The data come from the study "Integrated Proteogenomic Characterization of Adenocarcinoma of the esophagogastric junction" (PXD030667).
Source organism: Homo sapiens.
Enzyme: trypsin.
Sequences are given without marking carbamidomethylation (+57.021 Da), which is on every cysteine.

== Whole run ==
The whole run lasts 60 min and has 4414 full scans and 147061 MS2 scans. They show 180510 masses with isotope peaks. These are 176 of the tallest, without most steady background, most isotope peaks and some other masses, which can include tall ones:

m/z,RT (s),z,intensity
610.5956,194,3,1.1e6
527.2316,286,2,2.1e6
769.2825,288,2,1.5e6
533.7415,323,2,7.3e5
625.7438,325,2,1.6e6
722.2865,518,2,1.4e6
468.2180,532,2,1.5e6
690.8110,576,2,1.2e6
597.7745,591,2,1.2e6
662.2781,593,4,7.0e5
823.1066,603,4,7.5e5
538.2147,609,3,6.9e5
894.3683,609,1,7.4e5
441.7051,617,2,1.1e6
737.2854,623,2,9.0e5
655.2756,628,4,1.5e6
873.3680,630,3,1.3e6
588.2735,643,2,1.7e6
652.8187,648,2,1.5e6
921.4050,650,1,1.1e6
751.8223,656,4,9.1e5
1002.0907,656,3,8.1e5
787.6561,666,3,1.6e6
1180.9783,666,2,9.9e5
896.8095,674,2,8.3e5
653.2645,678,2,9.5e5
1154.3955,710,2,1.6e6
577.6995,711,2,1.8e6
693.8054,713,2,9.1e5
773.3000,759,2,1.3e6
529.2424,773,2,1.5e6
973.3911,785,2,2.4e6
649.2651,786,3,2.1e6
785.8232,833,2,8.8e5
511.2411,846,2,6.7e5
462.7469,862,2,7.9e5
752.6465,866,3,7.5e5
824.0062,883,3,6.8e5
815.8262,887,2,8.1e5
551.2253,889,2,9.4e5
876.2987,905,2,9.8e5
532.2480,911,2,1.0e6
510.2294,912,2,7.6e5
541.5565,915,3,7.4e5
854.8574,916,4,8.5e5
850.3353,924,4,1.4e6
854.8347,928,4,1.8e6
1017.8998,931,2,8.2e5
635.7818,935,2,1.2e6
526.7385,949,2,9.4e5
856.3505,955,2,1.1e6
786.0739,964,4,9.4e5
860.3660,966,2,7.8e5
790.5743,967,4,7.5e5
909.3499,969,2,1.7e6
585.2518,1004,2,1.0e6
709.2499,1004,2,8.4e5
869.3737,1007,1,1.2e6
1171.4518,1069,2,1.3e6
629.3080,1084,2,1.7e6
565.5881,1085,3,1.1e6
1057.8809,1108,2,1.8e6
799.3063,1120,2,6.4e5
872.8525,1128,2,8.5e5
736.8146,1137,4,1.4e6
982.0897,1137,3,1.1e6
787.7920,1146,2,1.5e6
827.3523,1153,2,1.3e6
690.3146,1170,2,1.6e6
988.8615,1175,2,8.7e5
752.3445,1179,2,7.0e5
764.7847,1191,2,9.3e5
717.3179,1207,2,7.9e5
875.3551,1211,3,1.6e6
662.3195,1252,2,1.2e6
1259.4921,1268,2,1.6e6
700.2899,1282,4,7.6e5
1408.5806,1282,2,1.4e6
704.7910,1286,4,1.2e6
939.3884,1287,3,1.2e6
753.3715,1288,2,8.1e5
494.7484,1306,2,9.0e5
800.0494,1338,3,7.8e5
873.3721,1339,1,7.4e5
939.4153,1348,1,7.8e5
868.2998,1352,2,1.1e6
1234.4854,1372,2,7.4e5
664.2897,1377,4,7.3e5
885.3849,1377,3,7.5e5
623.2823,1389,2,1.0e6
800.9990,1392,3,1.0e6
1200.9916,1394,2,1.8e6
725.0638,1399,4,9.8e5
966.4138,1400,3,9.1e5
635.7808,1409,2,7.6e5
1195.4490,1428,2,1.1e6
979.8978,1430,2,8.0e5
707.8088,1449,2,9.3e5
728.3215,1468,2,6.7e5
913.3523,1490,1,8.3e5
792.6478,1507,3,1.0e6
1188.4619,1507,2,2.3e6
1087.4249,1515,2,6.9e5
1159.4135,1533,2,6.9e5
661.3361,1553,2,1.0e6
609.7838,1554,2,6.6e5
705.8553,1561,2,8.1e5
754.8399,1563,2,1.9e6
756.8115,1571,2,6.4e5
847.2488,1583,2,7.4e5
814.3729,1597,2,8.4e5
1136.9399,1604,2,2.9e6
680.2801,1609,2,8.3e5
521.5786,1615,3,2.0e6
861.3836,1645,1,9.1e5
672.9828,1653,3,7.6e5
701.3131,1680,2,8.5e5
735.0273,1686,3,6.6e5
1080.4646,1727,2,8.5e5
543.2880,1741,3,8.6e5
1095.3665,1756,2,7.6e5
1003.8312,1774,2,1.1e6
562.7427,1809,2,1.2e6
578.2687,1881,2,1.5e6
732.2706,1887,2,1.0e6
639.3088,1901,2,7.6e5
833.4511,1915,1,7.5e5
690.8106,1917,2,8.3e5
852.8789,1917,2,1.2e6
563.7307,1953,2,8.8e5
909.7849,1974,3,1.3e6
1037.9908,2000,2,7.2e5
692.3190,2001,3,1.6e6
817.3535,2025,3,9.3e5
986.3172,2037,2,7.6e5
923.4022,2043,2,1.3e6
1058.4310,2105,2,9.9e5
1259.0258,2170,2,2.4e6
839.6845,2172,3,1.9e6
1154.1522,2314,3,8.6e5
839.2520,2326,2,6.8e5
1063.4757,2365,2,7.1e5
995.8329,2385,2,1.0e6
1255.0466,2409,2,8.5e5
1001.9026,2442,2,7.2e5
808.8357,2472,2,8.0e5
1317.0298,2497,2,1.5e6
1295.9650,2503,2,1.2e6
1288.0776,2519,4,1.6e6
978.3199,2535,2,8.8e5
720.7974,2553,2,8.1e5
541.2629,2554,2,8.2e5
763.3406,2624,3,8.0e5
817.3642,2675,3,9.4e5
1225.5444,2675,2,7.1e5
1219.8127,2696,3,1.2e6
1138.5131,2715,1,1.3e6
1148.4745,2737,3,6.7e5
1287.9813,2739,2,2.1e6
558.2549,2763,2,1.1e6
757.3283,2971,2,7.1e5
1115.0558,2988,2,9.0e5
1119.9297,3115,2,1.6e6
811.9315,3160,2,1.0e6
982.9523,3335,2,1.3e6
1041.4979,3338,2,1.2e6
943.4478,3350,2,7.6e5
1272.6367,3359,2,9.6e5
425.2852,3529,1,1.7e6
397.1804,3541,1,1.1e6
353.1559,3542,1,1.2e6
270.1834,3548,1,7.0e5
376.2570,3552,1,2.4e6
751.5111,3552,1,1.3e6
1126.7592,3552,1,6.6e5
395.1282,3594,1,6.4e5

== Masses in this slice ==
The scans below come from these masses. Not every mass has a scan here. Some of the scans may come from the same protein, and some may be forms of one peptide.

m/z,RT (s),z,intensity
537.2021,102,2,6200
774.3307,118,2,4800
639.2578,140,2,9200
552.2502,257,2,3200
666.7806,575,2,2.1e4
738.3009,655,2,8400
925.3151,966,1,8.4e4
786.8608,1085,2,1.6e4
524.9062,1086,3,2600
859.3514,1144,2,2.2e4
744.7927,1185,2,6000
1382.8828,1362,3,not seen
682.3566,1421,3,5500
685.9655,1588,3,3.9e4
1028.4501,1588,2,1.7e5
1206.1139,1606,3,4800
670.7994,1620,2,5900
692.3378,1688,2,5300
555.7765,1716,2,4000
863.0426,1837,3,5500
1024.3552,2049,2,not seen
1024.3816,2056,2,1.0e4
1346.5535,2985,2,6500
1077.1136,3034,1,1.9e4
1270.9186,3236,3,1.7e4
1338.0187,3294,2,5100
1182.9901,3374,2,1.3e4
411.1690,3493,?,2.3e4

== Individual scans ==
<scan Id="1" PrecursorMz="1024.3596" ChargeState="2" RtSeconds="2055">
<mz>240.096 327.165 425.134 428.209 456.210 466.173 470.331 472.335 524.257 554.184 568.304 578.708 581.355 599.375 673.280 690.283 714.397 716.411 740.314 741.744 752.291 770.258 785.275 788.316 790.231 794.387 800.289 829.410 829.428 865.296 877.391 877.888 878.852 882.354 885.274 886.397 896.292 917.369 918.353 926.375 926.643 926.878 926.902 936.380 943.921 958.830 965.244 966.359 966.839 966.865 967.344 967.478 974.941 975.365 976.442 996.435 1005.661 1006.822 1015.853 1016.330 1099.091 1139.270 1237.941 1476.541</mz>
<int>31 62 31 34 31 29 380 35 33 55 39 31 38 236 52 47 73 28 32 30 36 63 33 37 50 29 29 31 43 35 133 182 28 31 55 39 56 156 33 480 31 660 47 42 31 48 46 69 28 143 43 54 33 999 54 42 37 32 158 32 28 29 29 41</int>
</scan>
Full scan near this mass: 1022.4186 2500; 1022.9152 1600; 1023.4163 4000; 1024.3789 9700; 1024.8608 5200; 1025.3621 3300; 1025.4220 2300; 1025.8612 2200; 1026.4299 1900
Candidate: KES[Phospho]ESEDS[Phospho]S[Phospho]DDEPLIK 0.65; else KES[Phospho]ES[Phospho]EDSS[Phospho]DDEPLIK 0.05
Same sequence; the site is what is uncertain.
Peak assignments (best match):
p-H3PO4(2+): 975.365
y4: 470.331
y5: 599.375
p-NH3(2+): 1015.853
y6: 714.397
b6: 770.258
b3-H3PO4: 327.165
b4: 554.184
b7: 885.274
y7: 829.428
y8: 996.435
b4-H3PO4: 456.210

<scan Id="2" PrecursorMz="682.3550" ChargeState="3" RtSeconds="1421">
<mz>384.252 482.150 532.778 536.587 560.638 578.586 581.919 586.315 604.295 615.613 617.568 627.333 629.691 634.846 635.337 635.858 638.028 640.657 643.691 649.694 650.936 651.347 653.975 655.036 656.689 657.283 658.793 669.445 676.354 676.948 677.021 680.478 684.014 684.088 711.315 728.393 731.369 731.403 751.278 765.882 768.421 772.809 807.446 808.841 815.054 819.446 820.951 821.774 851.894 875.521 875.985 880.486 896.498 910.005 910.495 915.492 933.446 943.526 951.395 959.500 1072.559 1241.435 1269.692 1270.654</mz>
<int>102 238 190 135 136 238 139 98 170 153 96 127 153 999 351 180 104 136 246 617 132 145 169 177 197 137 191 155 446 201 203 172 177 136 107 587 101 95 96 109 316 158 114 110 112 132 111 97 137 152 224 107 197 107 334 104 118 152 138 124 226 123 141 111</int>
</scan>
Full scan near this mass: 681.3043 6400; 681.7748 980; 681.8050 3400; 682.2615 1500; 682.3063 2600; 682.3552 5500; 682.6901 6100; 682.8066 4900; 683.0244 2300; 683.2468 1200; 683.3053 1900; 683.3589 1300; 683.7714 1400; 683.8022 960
Candidate: KSLT[Phospho]PAVPVESKPDKPSGK 0.60; else KS[Phospho]LTPAVPVESKPDKPSGK 0.30
Same sequence; the site is what is uncertain.
Peak assignments (best match):
y12(2+): 634.846
p-H3PO4(3+): 649.694
y7: 728.393
p-H2O(3+): 676.354
y15(2+): 768.421
y10: 1072.559
b9-H3PO4: 875.521
y9: 943.526
y18-H3PO4(2+): 910.005
y17(2+): 915.492
y11(2+): 586.315

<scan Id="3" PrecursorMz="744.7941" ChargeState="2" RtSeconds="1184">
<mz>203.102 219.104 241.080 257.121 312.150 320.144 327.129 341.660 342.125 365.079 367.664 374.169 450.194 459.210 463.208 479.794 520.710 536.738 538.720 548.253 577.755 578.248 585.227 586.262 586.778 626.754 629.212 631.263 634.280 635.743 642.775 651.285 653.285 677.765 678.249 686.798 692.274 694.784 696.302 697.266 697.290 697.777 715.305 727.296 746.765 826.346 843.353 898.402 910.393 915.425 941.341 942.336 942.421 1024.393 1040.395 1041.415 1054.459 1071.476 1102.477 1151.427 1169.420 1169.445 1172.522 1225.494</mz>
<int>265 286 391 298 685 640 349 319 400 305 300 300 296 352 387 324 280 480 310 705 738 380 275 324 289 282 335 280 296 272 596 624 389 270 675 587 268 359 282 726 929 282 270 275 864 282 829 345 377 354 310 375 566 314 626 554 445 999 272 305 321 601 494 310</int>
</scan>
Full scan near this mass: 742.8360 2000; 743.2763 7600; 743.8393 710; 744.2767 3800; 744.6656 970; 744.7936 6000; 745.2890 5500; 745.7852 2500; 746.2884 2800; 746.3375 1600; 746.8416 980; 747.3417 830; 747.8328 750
Candidate: S[Phospho]NTAGSQSQVETEA 0.60; else SNTAGS[Phospho]QSQVETEA 0.15; else SNTAGSQS[Phospho]QVETEA 0.15
Same sequence; the site is what is uncertain.
Peak assignments (best match):
b11-H3PO4: 1071.476
b9-H3PO4: 843.353
y5: 548.253
y3: 320.144
b10: 1040.395
b11: 1169.445
b10-H3PO4: 942.421
b12-H3PO4: 1172.522
internal VETE: 459.210
b9: 941.341
b3-H2O: 365.079
b11-H2O: 1151.427
b8-H3PO4: 715.305

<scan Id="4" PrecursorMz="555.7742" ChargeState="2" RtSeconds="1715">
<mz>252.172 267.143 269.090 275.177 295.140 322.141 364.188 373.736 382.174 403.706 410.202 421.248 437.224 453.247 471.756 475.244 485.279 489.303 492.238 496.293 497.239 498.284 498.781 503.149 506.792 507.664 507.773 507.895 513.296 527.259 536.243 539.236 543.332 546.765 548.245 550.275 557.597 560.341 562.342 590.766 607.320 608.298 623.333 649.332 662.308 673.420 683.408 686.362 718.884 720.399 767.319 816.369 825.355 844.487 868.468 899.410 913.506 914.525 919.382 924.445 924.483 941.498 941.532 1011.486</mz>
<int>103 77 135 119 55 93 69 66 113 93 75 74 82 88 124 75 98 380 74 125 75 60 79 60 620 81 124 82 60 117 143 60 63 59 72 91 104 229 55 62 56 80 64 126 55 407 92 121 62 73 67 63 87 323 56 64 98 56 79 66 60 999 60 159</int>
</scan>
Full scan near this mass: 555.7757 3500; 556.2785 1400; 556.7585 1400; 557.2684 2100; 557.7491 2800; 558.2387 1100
Candidate: VS[Phospho]GNLATIQK 0.99
Peak assignments:
p-H3PO4(2+): 506.792
y6: 673.420
y4: 489.303
y8: 844.487
y5: 560.341
y9: 1011.486
y9-H3PO4: 913.506
b5-H3PO4: 453.247
y9-H2O(2+): 497.239

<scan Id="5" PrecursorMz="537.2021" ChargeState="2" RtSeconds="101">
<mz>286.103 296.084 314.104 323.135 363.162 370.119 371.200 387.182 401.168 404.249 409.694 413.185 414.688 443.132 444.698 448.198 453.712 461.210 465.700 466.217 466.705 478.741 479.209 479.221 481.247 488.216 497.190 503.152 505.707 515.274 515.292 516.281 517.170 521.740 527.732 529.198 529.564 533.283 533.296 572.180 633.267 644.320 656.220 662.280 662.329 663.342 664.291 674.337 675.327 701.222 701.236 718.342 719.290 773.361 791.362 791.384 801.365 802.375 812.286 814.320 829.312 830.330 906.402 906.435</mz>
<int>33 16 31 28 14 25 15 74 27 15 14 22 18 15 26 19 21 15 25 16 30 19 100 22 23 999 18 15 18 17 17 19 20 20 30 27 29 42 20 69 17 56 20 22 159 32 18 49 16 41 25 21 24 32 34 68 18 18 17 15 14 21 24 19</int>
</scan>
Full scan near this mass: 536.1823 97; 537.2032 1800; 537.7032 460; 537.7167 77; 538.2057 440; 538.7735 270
Candidate: S[Phospho]EDESVEAK 0.40
Peak assignments:
p-H3PO4(2+): 488.216
y6: 662.329
y6-H2O: 644.320
b3-H3PO4: 314.104
y8-H2O(2+): 444.698
y8: 906.402
y8(2+): 453.712
y5: 533.296
y5-H2O: 515.274
b4-H3PO4: 443.132
b8-H3PO4: 829.312

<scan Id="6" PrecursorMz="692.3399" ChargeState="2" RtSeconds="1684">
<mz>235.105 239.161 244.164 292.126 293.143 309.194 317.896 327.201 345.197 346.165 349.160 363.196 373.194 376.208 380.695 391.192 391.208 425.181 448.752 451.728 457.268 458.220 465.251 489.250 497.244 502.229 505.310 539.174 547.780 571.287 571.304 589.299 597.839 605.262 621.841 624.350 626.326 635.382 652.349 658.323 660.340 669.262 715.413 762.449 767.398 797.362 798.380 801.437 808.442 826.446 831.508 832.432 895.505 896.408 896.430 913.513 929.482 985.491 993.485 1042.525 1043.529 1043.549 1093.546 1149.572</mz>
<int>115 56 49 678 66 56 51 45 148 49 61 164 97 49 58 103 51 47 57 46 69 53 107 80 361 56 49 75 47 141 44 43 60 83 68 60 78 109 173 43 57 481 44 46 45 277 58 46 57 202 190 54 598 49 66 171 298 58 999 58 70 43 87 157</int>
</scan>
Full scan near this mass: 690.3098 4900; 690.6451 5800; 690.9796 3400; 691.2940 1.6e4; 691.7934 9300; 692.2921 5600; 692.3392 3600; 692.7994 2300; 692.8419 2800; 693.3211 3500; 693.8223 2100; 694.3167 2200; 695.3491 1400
Candidate: AYGVPVKPM[Oxidation]T[Phospho]PK 0.99
Peak assignments:
y8: 993.485
b3: 292.126
y8-H3PO4: 895.505
y5: 669.262
y8(2+): 497.244
y8-CH4SO: 929.482
y6: 797.362
y10: 1149.572
y5-H3PO4: 571.287
b2: 235.105
b4: 391.192
b4-H2O: 373.194
b10-H3PO4 iso1: 1043.529
y7: 896.430
b10-H3PO4: 1042.525
p-CH4SO(2+): 660.340
y7-CH4SO: 832.432
y2: 244.164
y3: 425.181
y3-H3PO4: 327.201
b7: 715.413

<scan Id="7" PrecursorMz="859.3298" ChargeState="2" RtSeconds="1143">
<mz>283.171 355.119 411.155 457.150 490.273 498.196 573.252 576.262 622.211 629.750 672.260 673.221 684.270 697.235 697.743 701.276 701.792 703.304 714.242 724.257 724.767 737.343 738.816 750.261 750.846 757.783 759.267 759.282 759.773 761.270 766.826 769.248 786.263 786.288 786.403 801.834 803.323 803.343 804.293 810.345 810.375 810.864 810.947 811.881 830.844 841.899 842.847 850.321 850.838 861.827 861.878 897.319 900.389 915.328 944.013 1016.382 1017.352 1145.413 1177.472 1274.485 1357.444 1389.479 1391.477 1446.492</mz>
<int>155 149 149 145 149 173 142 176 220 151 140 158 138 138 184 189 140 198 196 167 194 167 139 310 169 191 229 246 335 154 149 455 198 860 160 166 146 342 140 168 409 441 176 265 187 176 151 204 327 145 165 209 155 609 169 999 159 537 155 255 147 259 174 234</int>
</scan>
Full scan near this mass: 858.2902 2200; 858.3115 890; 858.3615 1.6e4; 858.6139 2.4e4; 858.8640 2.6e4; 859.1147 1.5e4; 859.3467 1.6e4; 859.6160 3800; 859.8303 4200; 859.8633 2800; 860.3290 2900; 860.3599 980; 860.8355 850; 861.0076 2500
Candidate: SLAGDEETECQSS[Phospho]PK 0.75; else SLAGDEETECQS[Phospho]SPK 0.25
Same sequence; the site is what is uncertain.
Peak assignments (best match):
y8: 1016.382
y6: 786.288
y7: 915.328
y9: 1145.413
y6-NH3: 769.248
b8: 803.343
p-NH3(2+): 850.838
y13-H2O(2+): 750.261
y11: 1389.479
y10: 1274.485
y13(2+): 759.282
y12: 1446.492
y7-H2O: 897.319
p-H2O(2+): 850.321
y4: 498.196
p-H3PO4(2+): 810.345
y14-H3PO4(2+): 766.826
b6: 573.252

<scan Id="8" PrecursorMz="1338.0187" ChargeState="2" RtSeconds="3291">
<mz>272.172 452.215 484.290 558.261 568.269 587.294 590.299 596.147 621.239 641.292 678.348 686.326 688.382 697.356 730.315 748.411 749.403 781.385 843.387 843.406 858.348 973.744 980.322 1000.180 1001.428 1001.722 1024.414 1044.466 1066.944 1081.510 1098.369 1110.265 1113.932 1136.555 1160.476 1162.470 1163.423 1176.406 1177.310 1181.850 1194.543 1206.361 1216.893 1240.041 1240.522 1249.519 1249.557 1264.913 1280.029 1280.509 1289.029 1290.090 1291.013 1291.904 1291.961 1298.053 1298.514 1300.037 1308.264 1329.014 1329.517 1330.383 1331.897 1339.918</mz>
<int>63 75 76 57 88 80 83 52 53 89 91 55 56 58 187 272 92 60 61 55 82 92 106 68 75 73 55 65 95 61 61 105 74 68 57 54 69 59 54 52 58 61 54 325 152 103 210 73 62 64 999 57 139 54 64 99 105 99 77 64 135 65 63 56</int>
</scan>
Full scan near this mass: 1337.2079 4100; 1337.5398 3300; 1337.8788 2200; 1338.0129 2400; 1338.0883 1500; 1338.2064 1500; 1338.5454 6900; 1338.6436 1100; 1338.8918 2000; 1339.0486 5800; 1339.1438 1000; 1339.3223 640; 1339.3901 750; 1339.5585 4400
Candidate: [Gln->pyro-Glu]-QRPSYDIFEDS[Phospho]DDS[Phospho]EPGGPPAPR 0.60
Peak assignments:
p-H3PO4(2+): 1289.029
y8: 748.411
b6: 730.315
p-NH3(2+): 1329.517
y10: 1044.466
p-H2O(2+): 1329.014
y2: 272.172
b7: 843.406

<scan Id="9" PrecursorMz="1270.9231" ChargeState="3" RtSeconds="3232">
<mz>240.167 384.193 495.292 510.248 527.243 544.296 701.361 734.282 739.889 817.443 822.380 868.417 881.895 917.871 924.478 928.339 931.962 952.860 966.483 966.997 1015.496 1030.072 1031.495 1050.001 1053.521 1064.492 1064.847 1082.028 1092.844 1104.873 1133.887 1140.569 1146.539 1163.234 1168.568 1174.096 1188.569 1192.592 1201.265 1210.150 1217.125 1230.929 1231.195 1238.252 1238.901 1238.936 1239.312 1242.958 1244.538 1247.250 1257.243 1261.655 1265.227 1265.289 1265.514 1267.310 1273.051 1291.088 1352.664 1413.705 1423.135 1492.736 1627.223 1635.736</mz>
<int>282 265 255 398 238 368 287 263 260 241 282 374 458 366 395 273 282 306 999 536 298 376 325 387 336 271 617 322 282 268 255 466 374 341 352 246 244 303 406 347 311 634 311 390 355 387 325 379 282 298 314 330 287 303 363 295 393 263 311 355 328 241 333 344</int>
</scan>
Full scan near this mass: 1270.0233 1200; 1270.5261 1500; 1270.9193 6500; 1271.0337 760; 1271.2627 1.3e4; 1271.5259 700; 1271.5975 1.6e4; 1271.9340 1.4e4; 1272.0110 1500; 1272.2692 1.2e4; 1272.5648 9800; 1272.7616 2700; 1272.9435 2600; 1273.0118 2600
Candidate: KEGITGPPADSSKPIGPDDAIDALSSDFTCGS[Phospho]PTAAGK 0.40; else KEGITGPPADSSKPIGPDDAIDALSSDFTCGSPT[Phospho]AAGK 0.10; else KEGITGPPADSSKPIGPDDAIDALSSDFT[Phospho]CGSPTAAGK 0.05
Same sequence; the site is what is uncertain.
Peak assignments (best match):
b10: 966.483
b12: 1140.569
p-H3PO4(3+): 1238.252
b11: 1053.521
y28(2+): 1423.135
b25(2+): 1217.125
b21-NH3(2+): 1015.496
p-NH3(3+): 1265.227
b19(2+): 931.962
b15(2+): 739.889

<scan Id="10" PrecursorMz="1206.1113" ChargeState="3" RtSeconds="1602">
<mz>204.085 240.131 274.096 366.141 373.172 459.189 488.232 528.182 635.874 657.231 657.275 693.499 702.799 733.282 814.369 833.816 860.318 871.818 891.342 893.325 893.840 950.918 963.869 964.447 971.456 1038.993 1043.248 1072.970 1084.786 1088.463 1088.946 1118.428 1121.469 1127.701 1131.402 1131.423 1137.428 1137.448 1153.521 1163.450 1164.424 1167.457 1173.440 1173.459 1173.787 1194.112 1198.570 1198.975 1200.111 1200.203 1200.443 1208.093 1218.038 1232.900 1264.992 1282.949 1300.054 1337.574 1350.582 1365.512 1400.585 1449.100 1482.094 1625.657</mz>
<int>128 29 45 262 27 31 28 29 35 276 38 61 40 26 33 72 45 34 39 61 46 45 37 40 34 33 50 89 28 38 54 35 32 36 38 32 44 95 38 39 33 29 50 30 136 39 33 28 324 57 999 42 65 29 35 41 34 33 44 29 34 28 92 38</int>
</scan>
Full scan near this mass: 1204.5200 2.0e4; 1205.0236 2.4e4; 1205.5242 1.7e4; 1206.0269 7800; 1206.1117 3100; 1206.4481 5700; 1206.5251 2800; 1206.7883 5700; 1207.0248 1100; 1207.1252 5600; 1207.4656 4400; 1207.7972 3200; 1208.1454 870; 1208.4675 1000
Candidate: EPEMPGPREES[Phospho]EEEEDEDDEEEEEEEKEK 0.60
Peak assignments:
p-NH3(3+): 1200.443
p-H2O(3+): 1200.111
y13(2+): 833.816
b12-H3PO4: 1350.582
y11-H2O(2+): 702.799
y14(2+): 891.342
p-H3PO4(3+): 1173.459
y19(2+): 1232.900

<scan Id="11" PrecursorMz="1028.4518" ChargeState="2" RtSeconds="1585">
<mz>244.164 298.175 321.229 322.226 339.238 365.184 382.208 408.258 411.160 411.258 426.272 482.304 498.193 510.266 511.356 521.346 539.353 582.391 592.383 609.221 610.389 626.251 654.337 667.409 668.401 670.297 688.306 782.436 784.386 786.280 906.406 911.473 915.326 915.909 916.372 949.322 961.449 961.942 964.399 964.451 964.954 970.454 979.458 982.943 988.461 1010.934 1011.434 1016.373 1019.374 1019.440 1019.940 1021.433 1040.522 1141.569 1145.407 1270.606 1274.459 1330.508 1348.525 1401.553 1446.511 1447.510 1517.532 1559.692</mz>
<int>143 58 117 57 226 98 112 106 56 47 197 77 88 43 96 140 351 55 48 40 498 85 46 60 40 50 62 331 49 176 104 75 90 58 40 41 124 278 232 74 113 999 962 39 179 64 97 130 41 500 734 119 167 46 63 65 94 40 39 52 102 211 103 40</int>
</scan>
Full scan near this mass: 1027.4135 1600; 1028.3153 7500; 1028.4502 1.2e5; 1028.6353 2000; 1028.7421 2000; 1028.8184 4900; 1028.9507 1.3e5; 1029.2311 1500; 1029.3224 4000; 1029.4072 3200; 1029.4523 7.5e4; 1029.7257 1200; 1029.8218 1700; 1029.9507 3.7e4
Candidate: KPLSLAGDEETECQSS[Phospho]PK 0.90; else KPLSLAGDEETECQS[Phospho]SPK 0.05
Same sequence; the site is what is uncertain.
Peak assignments (best match):
p-H3PO4(2+): 979.458
p-NH3(2+): 1019.940
p-H2O(2+): 1019.440
b6: 610.389
b5: 539.353
b8: 782.436
y17(2+): 964.399
b3: 339.238
b4: 426.272
y6: 786.280
b10: 1040.522
y2: 244.164
b5-H2O: 521.346
y8: 1016.373
b3-H2O: 321.229
b4-H2O: 408.258
b17-H3PO4(2+): 906.406
y13: 1517.532
y12: 1446.511
a5: 511.356
y10: 1274.459
y7: 915.326
y4: 498.193
y5: 626.251
b9: 911.473
b12: 1270.606
y9: 1145.407
y6-H3PO4: 688.306
b7: 667.409
internal PLS: 298.175
y3: 411.160
a6: 582.391
b6-H2O: 592.383
internal PLSL: 411.258
b11: 1141.569
y5-NH3: 609.221
y12-H3PO4: 1348.525

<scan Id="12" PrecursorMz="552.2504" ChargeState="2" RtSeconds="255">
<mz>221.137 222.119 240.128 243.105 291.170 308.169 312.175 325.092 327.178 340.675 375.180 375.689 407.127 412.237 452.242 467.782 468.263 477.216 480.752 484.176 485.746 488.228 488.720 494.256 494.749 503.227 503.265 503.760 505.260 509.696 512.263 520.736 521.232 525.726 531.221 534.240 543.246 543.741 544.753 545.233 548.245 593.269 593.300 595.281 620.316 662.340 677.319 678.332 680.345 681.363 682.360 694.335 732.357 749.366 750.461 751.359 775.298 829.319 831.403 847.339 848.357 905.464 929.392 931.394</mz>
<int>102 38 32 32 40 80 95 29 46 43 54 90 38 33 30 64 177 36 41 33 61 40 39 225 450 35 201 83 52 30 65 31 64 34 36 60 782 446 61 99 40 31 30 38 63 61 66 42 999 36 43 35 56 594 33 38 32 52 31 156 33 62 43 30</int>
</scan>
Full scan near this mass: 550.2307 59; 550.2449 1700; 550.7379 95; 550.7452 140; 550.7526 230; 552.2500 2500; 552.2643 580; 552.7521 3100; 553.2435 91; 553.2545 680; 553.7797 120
Candidate: QKS[Phospho]PDGVHR 0.99
Peak assignments:
y6: 680.345
p-H2O(2+): 543.246
y7-H3PO4: 749.366
p-NH3(2+): 543.741
p-H3PO4(2+): 503.265
y4: 468.263
y7: 847.339
y2: 312.175
y6-H2O: 662.340
y7-H3PO4(2+): 375.180
y7-H2O: 829.319
y6(2+): 340.675
b8: 929.392
y8(2+): 488.228
b6-H3PO4: 595.281
b3-NH3: 407.127
b7-H3PO4: 694.335
b2-NH3: 240.128
b7-NH3: 775.298
b8-H3PO4: 831.403

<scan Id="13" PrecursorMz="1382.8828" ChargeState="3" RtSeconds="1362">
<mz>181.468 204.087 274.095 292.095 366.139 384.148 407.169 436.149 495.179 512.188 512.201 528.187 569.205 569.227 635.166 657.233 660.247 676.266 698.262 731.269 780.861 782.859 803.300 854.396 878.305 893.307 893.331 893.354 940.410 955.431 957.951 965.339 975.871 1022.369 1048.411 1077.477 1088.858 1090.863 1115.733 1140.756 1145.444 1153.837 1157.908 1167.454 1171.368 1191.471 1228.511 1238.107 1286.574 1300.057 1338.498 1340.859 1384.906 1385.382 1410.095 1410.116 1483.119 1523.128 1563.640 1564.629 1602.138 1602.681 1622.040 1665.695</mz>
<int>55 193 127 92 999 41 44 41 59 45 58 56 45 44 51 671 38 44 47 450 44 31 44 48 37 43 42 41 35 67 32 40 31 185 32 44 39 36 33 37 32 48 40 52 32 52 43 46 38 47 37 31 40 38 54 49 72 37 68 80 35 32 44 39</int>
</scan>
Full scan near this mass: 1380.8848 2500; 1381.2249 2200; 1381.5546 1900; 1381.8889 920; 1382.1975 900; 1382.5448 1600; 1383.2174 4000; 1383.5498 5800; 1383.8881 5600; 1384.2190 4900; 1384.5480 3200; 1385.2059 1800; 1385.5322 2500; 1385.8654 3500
Candidate: no reliable match

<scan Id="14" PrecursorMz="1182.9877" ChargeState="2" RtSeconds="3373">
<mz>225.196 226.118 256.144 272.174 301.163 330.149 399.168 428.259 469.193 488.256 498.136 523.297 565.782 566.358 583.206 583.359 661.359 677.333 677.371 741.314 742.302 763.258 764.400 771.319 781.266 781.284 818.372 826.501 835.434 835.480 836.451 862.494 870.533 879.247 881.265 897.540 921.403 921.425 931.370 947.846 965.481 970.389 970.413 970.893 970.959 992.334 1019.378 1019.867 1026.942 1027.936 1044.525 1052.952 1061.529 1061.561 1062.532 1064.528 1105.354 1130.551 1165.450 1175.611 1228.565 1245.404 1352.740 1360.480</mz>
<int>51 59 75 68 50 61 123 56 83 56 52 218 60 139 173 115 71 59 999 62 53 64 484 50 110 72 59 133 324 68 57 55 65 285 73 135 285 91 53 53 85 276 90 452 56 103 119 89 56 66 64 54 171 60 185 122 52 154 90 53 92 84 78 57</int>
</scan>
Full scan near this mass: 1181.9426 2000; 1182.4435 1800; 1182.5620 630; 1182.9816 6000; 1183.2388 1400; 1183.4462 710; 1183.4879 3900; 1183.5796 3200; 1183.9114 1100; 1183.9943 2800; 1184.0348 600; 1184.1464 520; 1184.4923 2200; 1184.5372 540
Candidate: TLLPWDS[Phospho]DES[Phospho]PEASPGPPGPR 0.99
Peak assignments:
y7: 677.371
y8: 764.400
y18-H3PO4(2+) iso1: 970.893
y9: 835.434
y18-H3PO4(2+): 970.389
y5: 523.297
y11 iso1: 1062.532
y11: 1061.529
y12-H3PO4: 1130.551
y18(2+): 1019.378
y2: 272.174
y12-H3PO4(2+): 565.782
y19-H3PO4(2+): 1026.942
y15-H3PO4(2+): 771.319

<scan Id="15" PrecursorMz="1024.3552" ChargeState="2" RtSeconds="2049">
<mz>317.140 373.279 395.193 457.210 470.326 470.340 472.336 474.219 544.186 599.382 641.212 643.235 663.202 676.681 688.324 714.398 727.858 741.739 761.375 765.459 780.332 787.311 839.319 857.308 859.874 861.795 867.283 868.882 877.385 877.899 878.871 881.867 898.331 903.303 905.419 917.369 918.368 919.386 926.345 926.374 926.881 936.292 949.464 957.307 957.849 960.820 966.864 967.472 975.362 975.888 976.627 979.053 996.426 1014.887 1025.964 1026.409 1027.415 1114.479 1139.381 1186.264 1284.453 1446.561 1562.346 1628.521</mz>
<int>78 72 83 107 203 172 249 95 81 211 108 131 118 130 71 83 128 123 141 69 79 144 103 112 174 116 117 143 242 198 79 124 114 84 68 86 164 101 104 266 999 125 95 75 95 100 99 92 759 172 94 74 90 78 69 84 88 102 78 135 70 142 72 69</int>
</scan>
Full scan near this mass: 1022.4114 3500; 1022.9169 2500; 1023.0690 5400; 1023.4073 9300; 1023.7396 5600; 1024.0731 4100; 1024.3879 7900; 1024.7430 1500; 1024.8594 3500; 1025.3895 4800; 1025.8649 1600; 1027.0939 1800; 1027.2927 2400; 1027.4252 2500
Candidate: KESES[Phospho]EDS[Phospho]S[Phospho]DDEPLIK 0.90; else KES[Phospho]ESEDS[Phospho]S[Phospho]DDEPLIK 0.10
Same sequence; the site is what is uncertain.
Peak assignments (best match):
p-H3PO4(2+): 975.362
y5: 599.382
y4: 470.340
b7-H3PO4: 787.311
b7-H2O: 867.283
b5: 641.212
b4: 474.219
y8: 996.426
y6: 714.398
y3: 373.279

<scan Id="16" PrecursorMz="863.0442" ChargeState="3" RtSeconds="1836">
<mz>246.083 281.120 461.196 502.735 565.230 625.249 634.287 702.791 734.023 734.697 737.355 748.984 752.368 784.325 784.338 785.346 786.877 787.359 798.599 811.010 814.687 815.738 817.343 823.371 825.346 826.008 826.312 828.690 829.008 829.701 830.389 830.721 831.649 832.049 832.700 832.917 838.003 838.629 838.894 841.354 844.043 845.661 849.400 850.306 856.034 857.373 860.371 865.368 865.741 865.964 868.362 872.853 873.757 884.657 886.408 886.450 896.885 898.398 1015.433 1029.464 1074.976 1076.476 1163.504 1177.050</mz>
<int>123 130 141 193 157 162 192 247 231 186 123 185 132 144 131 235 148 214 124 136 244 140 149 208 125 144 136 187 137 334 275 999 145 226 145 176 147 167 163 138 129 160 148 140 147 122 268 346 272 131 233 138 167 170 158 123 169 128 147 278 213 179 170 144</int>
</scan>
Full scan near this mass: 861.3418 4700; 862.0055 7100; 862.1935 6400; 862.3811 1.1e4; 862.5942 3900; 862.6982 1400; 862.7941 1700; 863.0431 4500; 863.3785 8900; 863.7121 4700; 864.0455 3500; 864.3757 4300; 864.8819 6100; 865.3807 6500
Candidate: VGEVCHITCKPEYAYGSAGS[Phospho]PPK 0.30; else VGEVCHITCKPEYAYGS[Phospho]AGSPPK 0.10; else VGEVCHITCKPEYAY[Phospho]GSAGSPPK 0.10
Same sequence; the site is what is uncertain.
Peak assignments (best match):
p-H3PO4(3+): 830.389
b13(2+): 787.359
b20-H3PO4(2+): 1074.976
b21-H2O(2+): 1163.504
y16(2+): 896.885
y5: 565.230
p-NH3(3+): 857.373

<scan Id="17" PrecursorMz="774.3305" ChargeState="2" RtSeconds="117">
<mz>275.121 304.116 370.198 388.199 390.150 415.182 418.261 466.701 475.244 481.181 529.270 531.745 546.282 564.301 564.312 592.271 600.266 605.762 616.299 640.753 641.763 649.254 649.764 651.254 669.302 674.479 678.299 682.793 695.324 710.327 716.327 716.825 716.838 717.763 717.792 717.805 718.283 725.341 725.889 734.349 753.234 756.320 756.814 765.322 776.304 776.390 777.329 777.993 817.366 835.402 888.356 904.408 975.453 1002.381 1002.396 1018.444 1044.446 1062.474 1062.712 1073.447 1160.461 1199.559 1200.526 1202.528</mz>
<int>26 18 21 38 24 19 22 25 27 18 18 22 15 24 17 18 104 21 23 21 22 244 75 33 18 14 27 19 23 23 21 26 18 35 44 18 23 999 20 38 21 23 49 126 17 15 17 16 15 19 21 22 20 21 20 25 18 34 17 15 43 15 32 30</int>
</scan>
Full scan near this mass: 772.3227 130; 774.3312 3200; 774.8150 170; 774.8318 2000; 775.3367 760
Candidate: LHHSAS[Phospho]DTSDKNR 0.85; else LHHSASDTS[Phospho]DKNR 0.10
Same sequence; the site is what is uncertain.
Peak assignments (best match):
p-H3PO4(2+): 725.341
y11(2+): 649.254
p-H2O(2+): 765.322
y11-H3PO4(2+): 600.266
y12(2+): 717.792
y10: 1160.461
y10-H3PO4: 1062.474
b4: 475.244
y8-H3PO4: 904.408
y10-H3PO4(2+): 531.745
y8: 1002.381
b3-H2O: 370.198
y11-NH3(2+): 640.753
y9-H3PO4: 975.453
y7: 835.402
internal DTS: 304.116
b5: 546.282
y11-H3PO4: 1199.559
y7-H2O: 817.366
y9: 1073.447

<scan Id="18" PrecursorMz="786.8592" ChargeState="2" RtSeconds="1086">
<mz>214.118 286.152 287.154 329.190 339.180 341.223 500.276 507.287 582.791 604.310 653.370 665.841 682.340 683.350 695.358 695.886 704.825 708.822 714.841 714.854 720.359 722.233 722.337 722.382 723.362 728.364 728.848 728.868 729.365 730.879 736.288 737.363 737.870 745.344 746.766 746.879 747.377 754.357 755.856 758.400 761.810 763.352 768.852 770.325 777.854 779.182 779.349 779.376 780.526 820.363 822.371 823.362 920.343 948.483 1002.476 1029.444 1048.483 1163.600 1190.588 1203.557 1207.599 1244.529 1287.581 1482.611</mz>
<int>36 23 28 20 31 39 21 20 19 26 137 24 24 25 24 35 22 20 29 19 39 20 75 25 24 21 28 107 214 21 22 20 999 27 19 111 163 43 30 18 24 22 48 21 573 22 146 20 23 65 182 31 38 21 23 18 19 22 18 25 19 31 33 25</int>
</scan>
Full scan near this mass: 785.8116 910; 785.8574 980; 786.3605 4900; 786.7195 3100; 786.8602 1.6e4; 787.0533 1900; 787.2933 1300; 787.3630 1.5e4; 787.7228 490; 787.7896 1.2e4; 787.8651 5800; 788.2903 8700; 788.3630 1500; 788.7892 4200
Candidate: ERPSGPES[Phospho]PVQGPR 0.99
Peak assignments:
p-H3PO4(2+): 737.870
p-H2O(2+): 777.854
b8-H3PO4: 822.371
y6: 653.370
y13(2+): 722.337
y7: 820.363
b8: 920.343
y12: 1287.581
b11: 1244.529
y7-H3PO4: 722.382
b12-H3PO4: 1203.557
b2: 286.152
y9-H3PO4: 948.483
y3: 329.190
y9-NH3: 1029.444

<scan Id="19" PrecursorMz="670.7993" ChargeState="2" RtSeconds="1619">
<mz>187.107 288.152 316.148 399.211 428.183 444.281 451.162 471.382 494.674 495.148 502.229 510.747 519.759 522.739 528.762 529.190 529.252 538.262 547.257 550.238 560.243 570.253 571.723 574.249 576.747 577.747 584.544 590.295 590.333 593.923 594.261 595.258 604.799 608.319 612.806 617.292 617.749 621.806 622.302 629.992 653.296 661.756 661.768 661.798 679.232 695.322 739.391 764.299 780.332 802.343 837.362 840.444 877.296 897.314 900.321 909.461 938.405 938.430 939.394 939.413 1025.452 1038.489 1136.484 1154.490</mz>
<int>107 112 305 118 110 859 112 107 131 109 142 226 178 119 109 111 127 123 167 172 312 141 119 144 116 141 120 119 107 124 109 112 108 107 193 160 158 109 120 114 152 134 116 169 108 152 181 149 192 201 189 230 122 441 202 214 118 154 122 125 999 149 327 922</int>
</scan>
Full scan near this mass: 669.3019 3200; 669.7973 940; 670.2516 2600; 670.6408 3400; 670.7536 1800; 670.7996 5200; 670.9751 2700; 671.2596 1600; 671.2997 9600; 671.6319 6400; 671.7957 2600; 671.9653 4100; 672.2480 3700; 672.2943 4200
Candidate: unidentified

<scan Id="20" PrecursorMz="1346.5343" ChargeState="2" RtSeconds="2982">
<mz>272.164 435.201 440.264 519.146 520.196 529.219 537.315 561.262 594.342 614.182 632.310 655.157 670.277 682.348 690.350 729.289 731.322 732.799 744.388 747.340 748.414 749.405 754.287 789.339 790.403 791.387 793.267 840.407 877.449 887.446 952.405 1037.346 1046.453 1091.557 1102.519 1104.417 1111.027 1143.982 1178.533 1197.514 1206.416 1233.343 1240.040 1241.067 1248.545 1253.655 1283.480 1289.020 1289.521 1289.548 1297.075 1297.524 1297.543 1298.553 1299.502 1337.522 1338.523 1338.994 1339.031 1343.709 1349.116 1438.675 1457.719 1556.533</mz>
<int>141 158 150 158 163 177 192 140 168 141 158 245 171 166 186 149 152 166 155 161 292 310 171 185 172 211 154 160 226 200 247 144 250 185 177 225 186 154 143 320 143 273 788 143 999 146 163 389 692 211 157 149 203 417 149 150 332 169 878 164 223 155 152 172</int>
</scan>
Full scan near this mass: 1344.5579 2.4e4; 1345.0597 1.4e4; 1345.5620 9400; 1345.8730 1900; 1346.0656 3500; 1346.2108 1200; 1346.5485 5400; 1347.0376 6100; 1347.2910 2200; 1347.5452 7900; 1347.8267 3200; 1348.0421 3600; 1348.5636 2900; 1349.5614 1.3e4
Candidate: QRPSYDIFEDS[Phospho]DDS[Phospho]EPGGPPAPR 0.85
Peak assignments:
y8: 748.414
y9: 877.449
p-H3PO4(2+): 1297.543
y5: 537.315
y14: 1556.533
y6: 594.342
b6: 747.340
b5: 632.310
y4: 440.264
p-H2O(2+): 1337.522

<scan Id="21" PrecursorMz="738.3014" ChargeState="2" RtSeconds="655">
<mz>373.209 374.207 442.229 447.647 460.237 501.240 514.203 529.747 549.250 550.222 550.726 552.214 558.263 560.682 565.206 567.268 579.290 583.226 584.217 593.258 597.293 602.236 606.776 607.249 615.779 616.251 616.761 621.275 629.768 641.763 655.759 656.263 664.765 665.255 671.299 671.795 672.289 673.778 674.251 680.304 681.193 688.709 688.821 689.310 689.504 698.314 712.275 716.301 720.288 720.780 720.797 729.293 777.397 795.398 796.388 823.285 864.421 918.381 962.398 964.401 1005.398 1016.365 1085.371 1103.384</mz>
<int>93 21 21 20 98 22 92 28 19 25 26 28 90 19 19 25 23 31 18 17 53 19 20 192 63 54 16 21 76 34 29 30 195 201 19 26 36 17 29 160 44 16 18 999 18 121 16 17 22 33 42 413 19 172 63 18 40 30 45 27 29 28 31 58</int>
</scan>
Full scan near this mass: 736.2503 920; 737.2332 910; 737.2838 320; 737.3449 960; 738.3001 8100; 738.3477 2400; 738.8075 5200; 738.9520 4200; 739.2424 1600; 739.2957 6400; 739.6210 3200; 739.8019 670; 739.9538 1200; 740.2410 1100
Candidate: unidentified

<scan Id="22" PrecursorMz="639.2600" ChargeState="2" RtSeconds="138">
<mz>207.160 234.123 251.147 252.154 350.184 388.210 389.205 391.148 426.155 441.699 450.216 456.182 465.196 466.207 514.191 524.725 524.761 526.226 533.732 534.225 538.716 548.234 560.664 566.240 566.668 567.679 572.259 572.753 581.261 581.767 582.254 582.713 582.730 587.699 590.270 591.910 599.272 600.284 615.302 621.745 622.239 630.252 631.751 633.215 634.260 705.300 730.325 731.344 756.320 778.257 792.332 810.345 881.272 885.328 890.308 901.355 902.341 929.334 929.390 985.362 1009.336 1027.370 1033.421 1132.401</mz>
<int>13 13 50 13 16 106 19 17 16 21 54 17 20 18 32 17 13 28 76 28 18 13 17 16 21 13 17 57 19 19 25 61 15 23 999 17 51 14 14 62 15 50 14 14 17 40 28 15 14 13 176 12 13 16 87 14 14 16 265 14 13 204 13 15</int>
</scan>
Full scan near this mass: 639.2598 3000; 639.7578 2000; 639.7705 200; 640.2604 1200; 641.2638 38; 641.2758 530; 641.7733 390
Compared with scan 17, the neutral mass is about 270.14 Da lighter. Shifted by that mass, divided by the ion's charge: scan 17's y10 to 890.308 (y8 here), y11(2+) to 514.191 (y9(2+) here), y12(2+) to 582.713 (y10(2+) here).
Candidate: LHHSAS[Phospho]DTSDK 0.90; else LHHS[Phospho]ASDTSDK 0.10
Same sequence; the site is what is uncertain.
Peak assignments (best match):
p-H3PO4(2+): 590.270
y9-H3PO4: 929.390
y9: 1027.370
y8-H3PO4: 792.332
b3: 388.210
y8: 890.308
y10-H3PO4(2+): 533.732
y10(2+): 582.713
y4: 450.216
p-H2O(2+): 630.252
b2: 251.147
y7-H3PO4: 705.300
y9(2+): 514.191
b7-H3PO4: 730.325
y9-H3PO4(2+): 465.196
y6-H3PO4: 634.260
b8-H2O(2+): 456.182
b8: 929.334
a8: 901.355
b6-H3PO4: 615.302
b10-H3PO4: 1033.421
y9-H2O: 1009.336

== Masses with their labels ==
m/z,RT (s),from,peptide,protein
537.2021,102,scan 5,S[Phospho]EDESVEAK (only a guess),"KMT2B, if the peptide is right"
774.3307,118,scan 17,LHHSAS[Phospho]DTSDKNR (site uncertain),ARHGAP15
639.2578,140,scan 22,LHHSAS[Phospho]DTSDK (site uncertain),ARHGAP15
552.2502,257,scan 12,QKS[Phospho]PDGVHR,KMT2B
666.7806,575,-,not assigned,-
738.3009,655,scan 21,not assigned,-
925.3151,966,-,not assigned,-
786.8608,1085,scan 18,ERPSGPES[Phospho]PVQGPR,KMT2B
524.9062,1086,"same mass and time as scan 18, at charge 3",ERPSGPES[Phospho]PVQGPR,KMT2B
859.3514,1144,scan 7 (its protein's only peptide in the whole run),SLAGDEETECQSS[Phospho]PK (site uncertain),TRPT1 (rests on one peptide)
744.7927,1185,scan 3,S[Phospho]NTAGSQSQVETEA (site uncertain),FKBP4
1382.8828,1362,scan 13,not assigned,-
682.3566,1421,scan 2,KSLT[Phospho]PAVPVESKPDKPSGK (site uncertain),CAST
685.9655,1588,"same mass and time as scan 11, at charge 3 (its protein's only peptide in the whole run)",KPLSLAGDEETECQSS[Phospho]PK (site uncertain),TRPT1 (rests on one peptide)
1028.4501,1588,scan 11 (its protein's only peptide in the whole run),KPLSLAGDEETECQSS[Phospho]PK (site uncertain),TRPT1 (rests on one peptide)
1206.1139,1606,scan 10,EPEMPGPREES[Phospho]EEEEDEDDEEEEEEEKEK (uncertain),"DEK, if the peptide is right"
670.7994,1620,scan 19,not assigned,-
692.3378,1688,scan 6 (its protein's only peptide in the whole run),AYGVPVKPM[Oxidation]T[Phospho]PK,CDK10 (rests on one peptide)
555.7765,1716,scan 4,VS[Phospho]GNLATIQK,ARHGAP15
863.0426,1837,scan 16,VGEVCHITCKPEYAYGSAGS[Phospho]PPK (only a guess),"FKBP4, if the peptide is right"
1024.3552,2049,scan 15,KESES[Phospho]EDS[Phospho]S[Phospho]DDEPLIK (site uncertain),DEK
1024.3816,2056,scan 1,KES[Phospho]ESEDS[Phospho]S[Phospho]DDEPLIK (uncertain),"DEK, if the peptide is right"
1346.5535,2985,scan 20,QRPSYDIFEDS[Phospho]DDS[Phospho]EPGGPPAPR,KMT2B
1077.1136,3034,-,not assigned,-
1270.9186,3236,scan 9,KEGITGPPADSSKPIGPDDAIDALSSDFTCGS[Phospho]PTAAGK (only a guess),"CAST, if the peptide is right"
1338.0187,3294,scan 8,[Gln->pyro-Glu]-QRPSYDIFEDS[Phospho]DDS[Phospho]EPGGPPAPR (uncertain),"KMT2B, if the peptide is right"
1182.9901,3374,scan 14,TLLPWDS[Phospho]DES[Phospho]PEASPGPPGPR,KMT2B
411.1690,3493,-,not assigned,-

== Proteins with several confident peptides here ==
- Scans 4, 17 and 22: 3 peptides of Rho GTPase-activating protein 15 (ARHGAP15, Q53QZ3). These scans cover residues 238-250 and 318-327 of its 475 residues.
- Scans 7 and 11: 2 peptides of tRNA 2'-phosphotransferase 1 (TRPT1, Q86TN4). These scans cover residues 225-242 of its 253 residues.
- Scans 12, 14, 18 and 20: 4 peptides of Histone-lysine N-methyltransferase 2B (KMT2B, Q9UMN6). These scans cover residues 854-867, 1026-1046, 1082-1104 and 1162-1170 of its 2715 residues. Scans 5 and 8 may belong here too.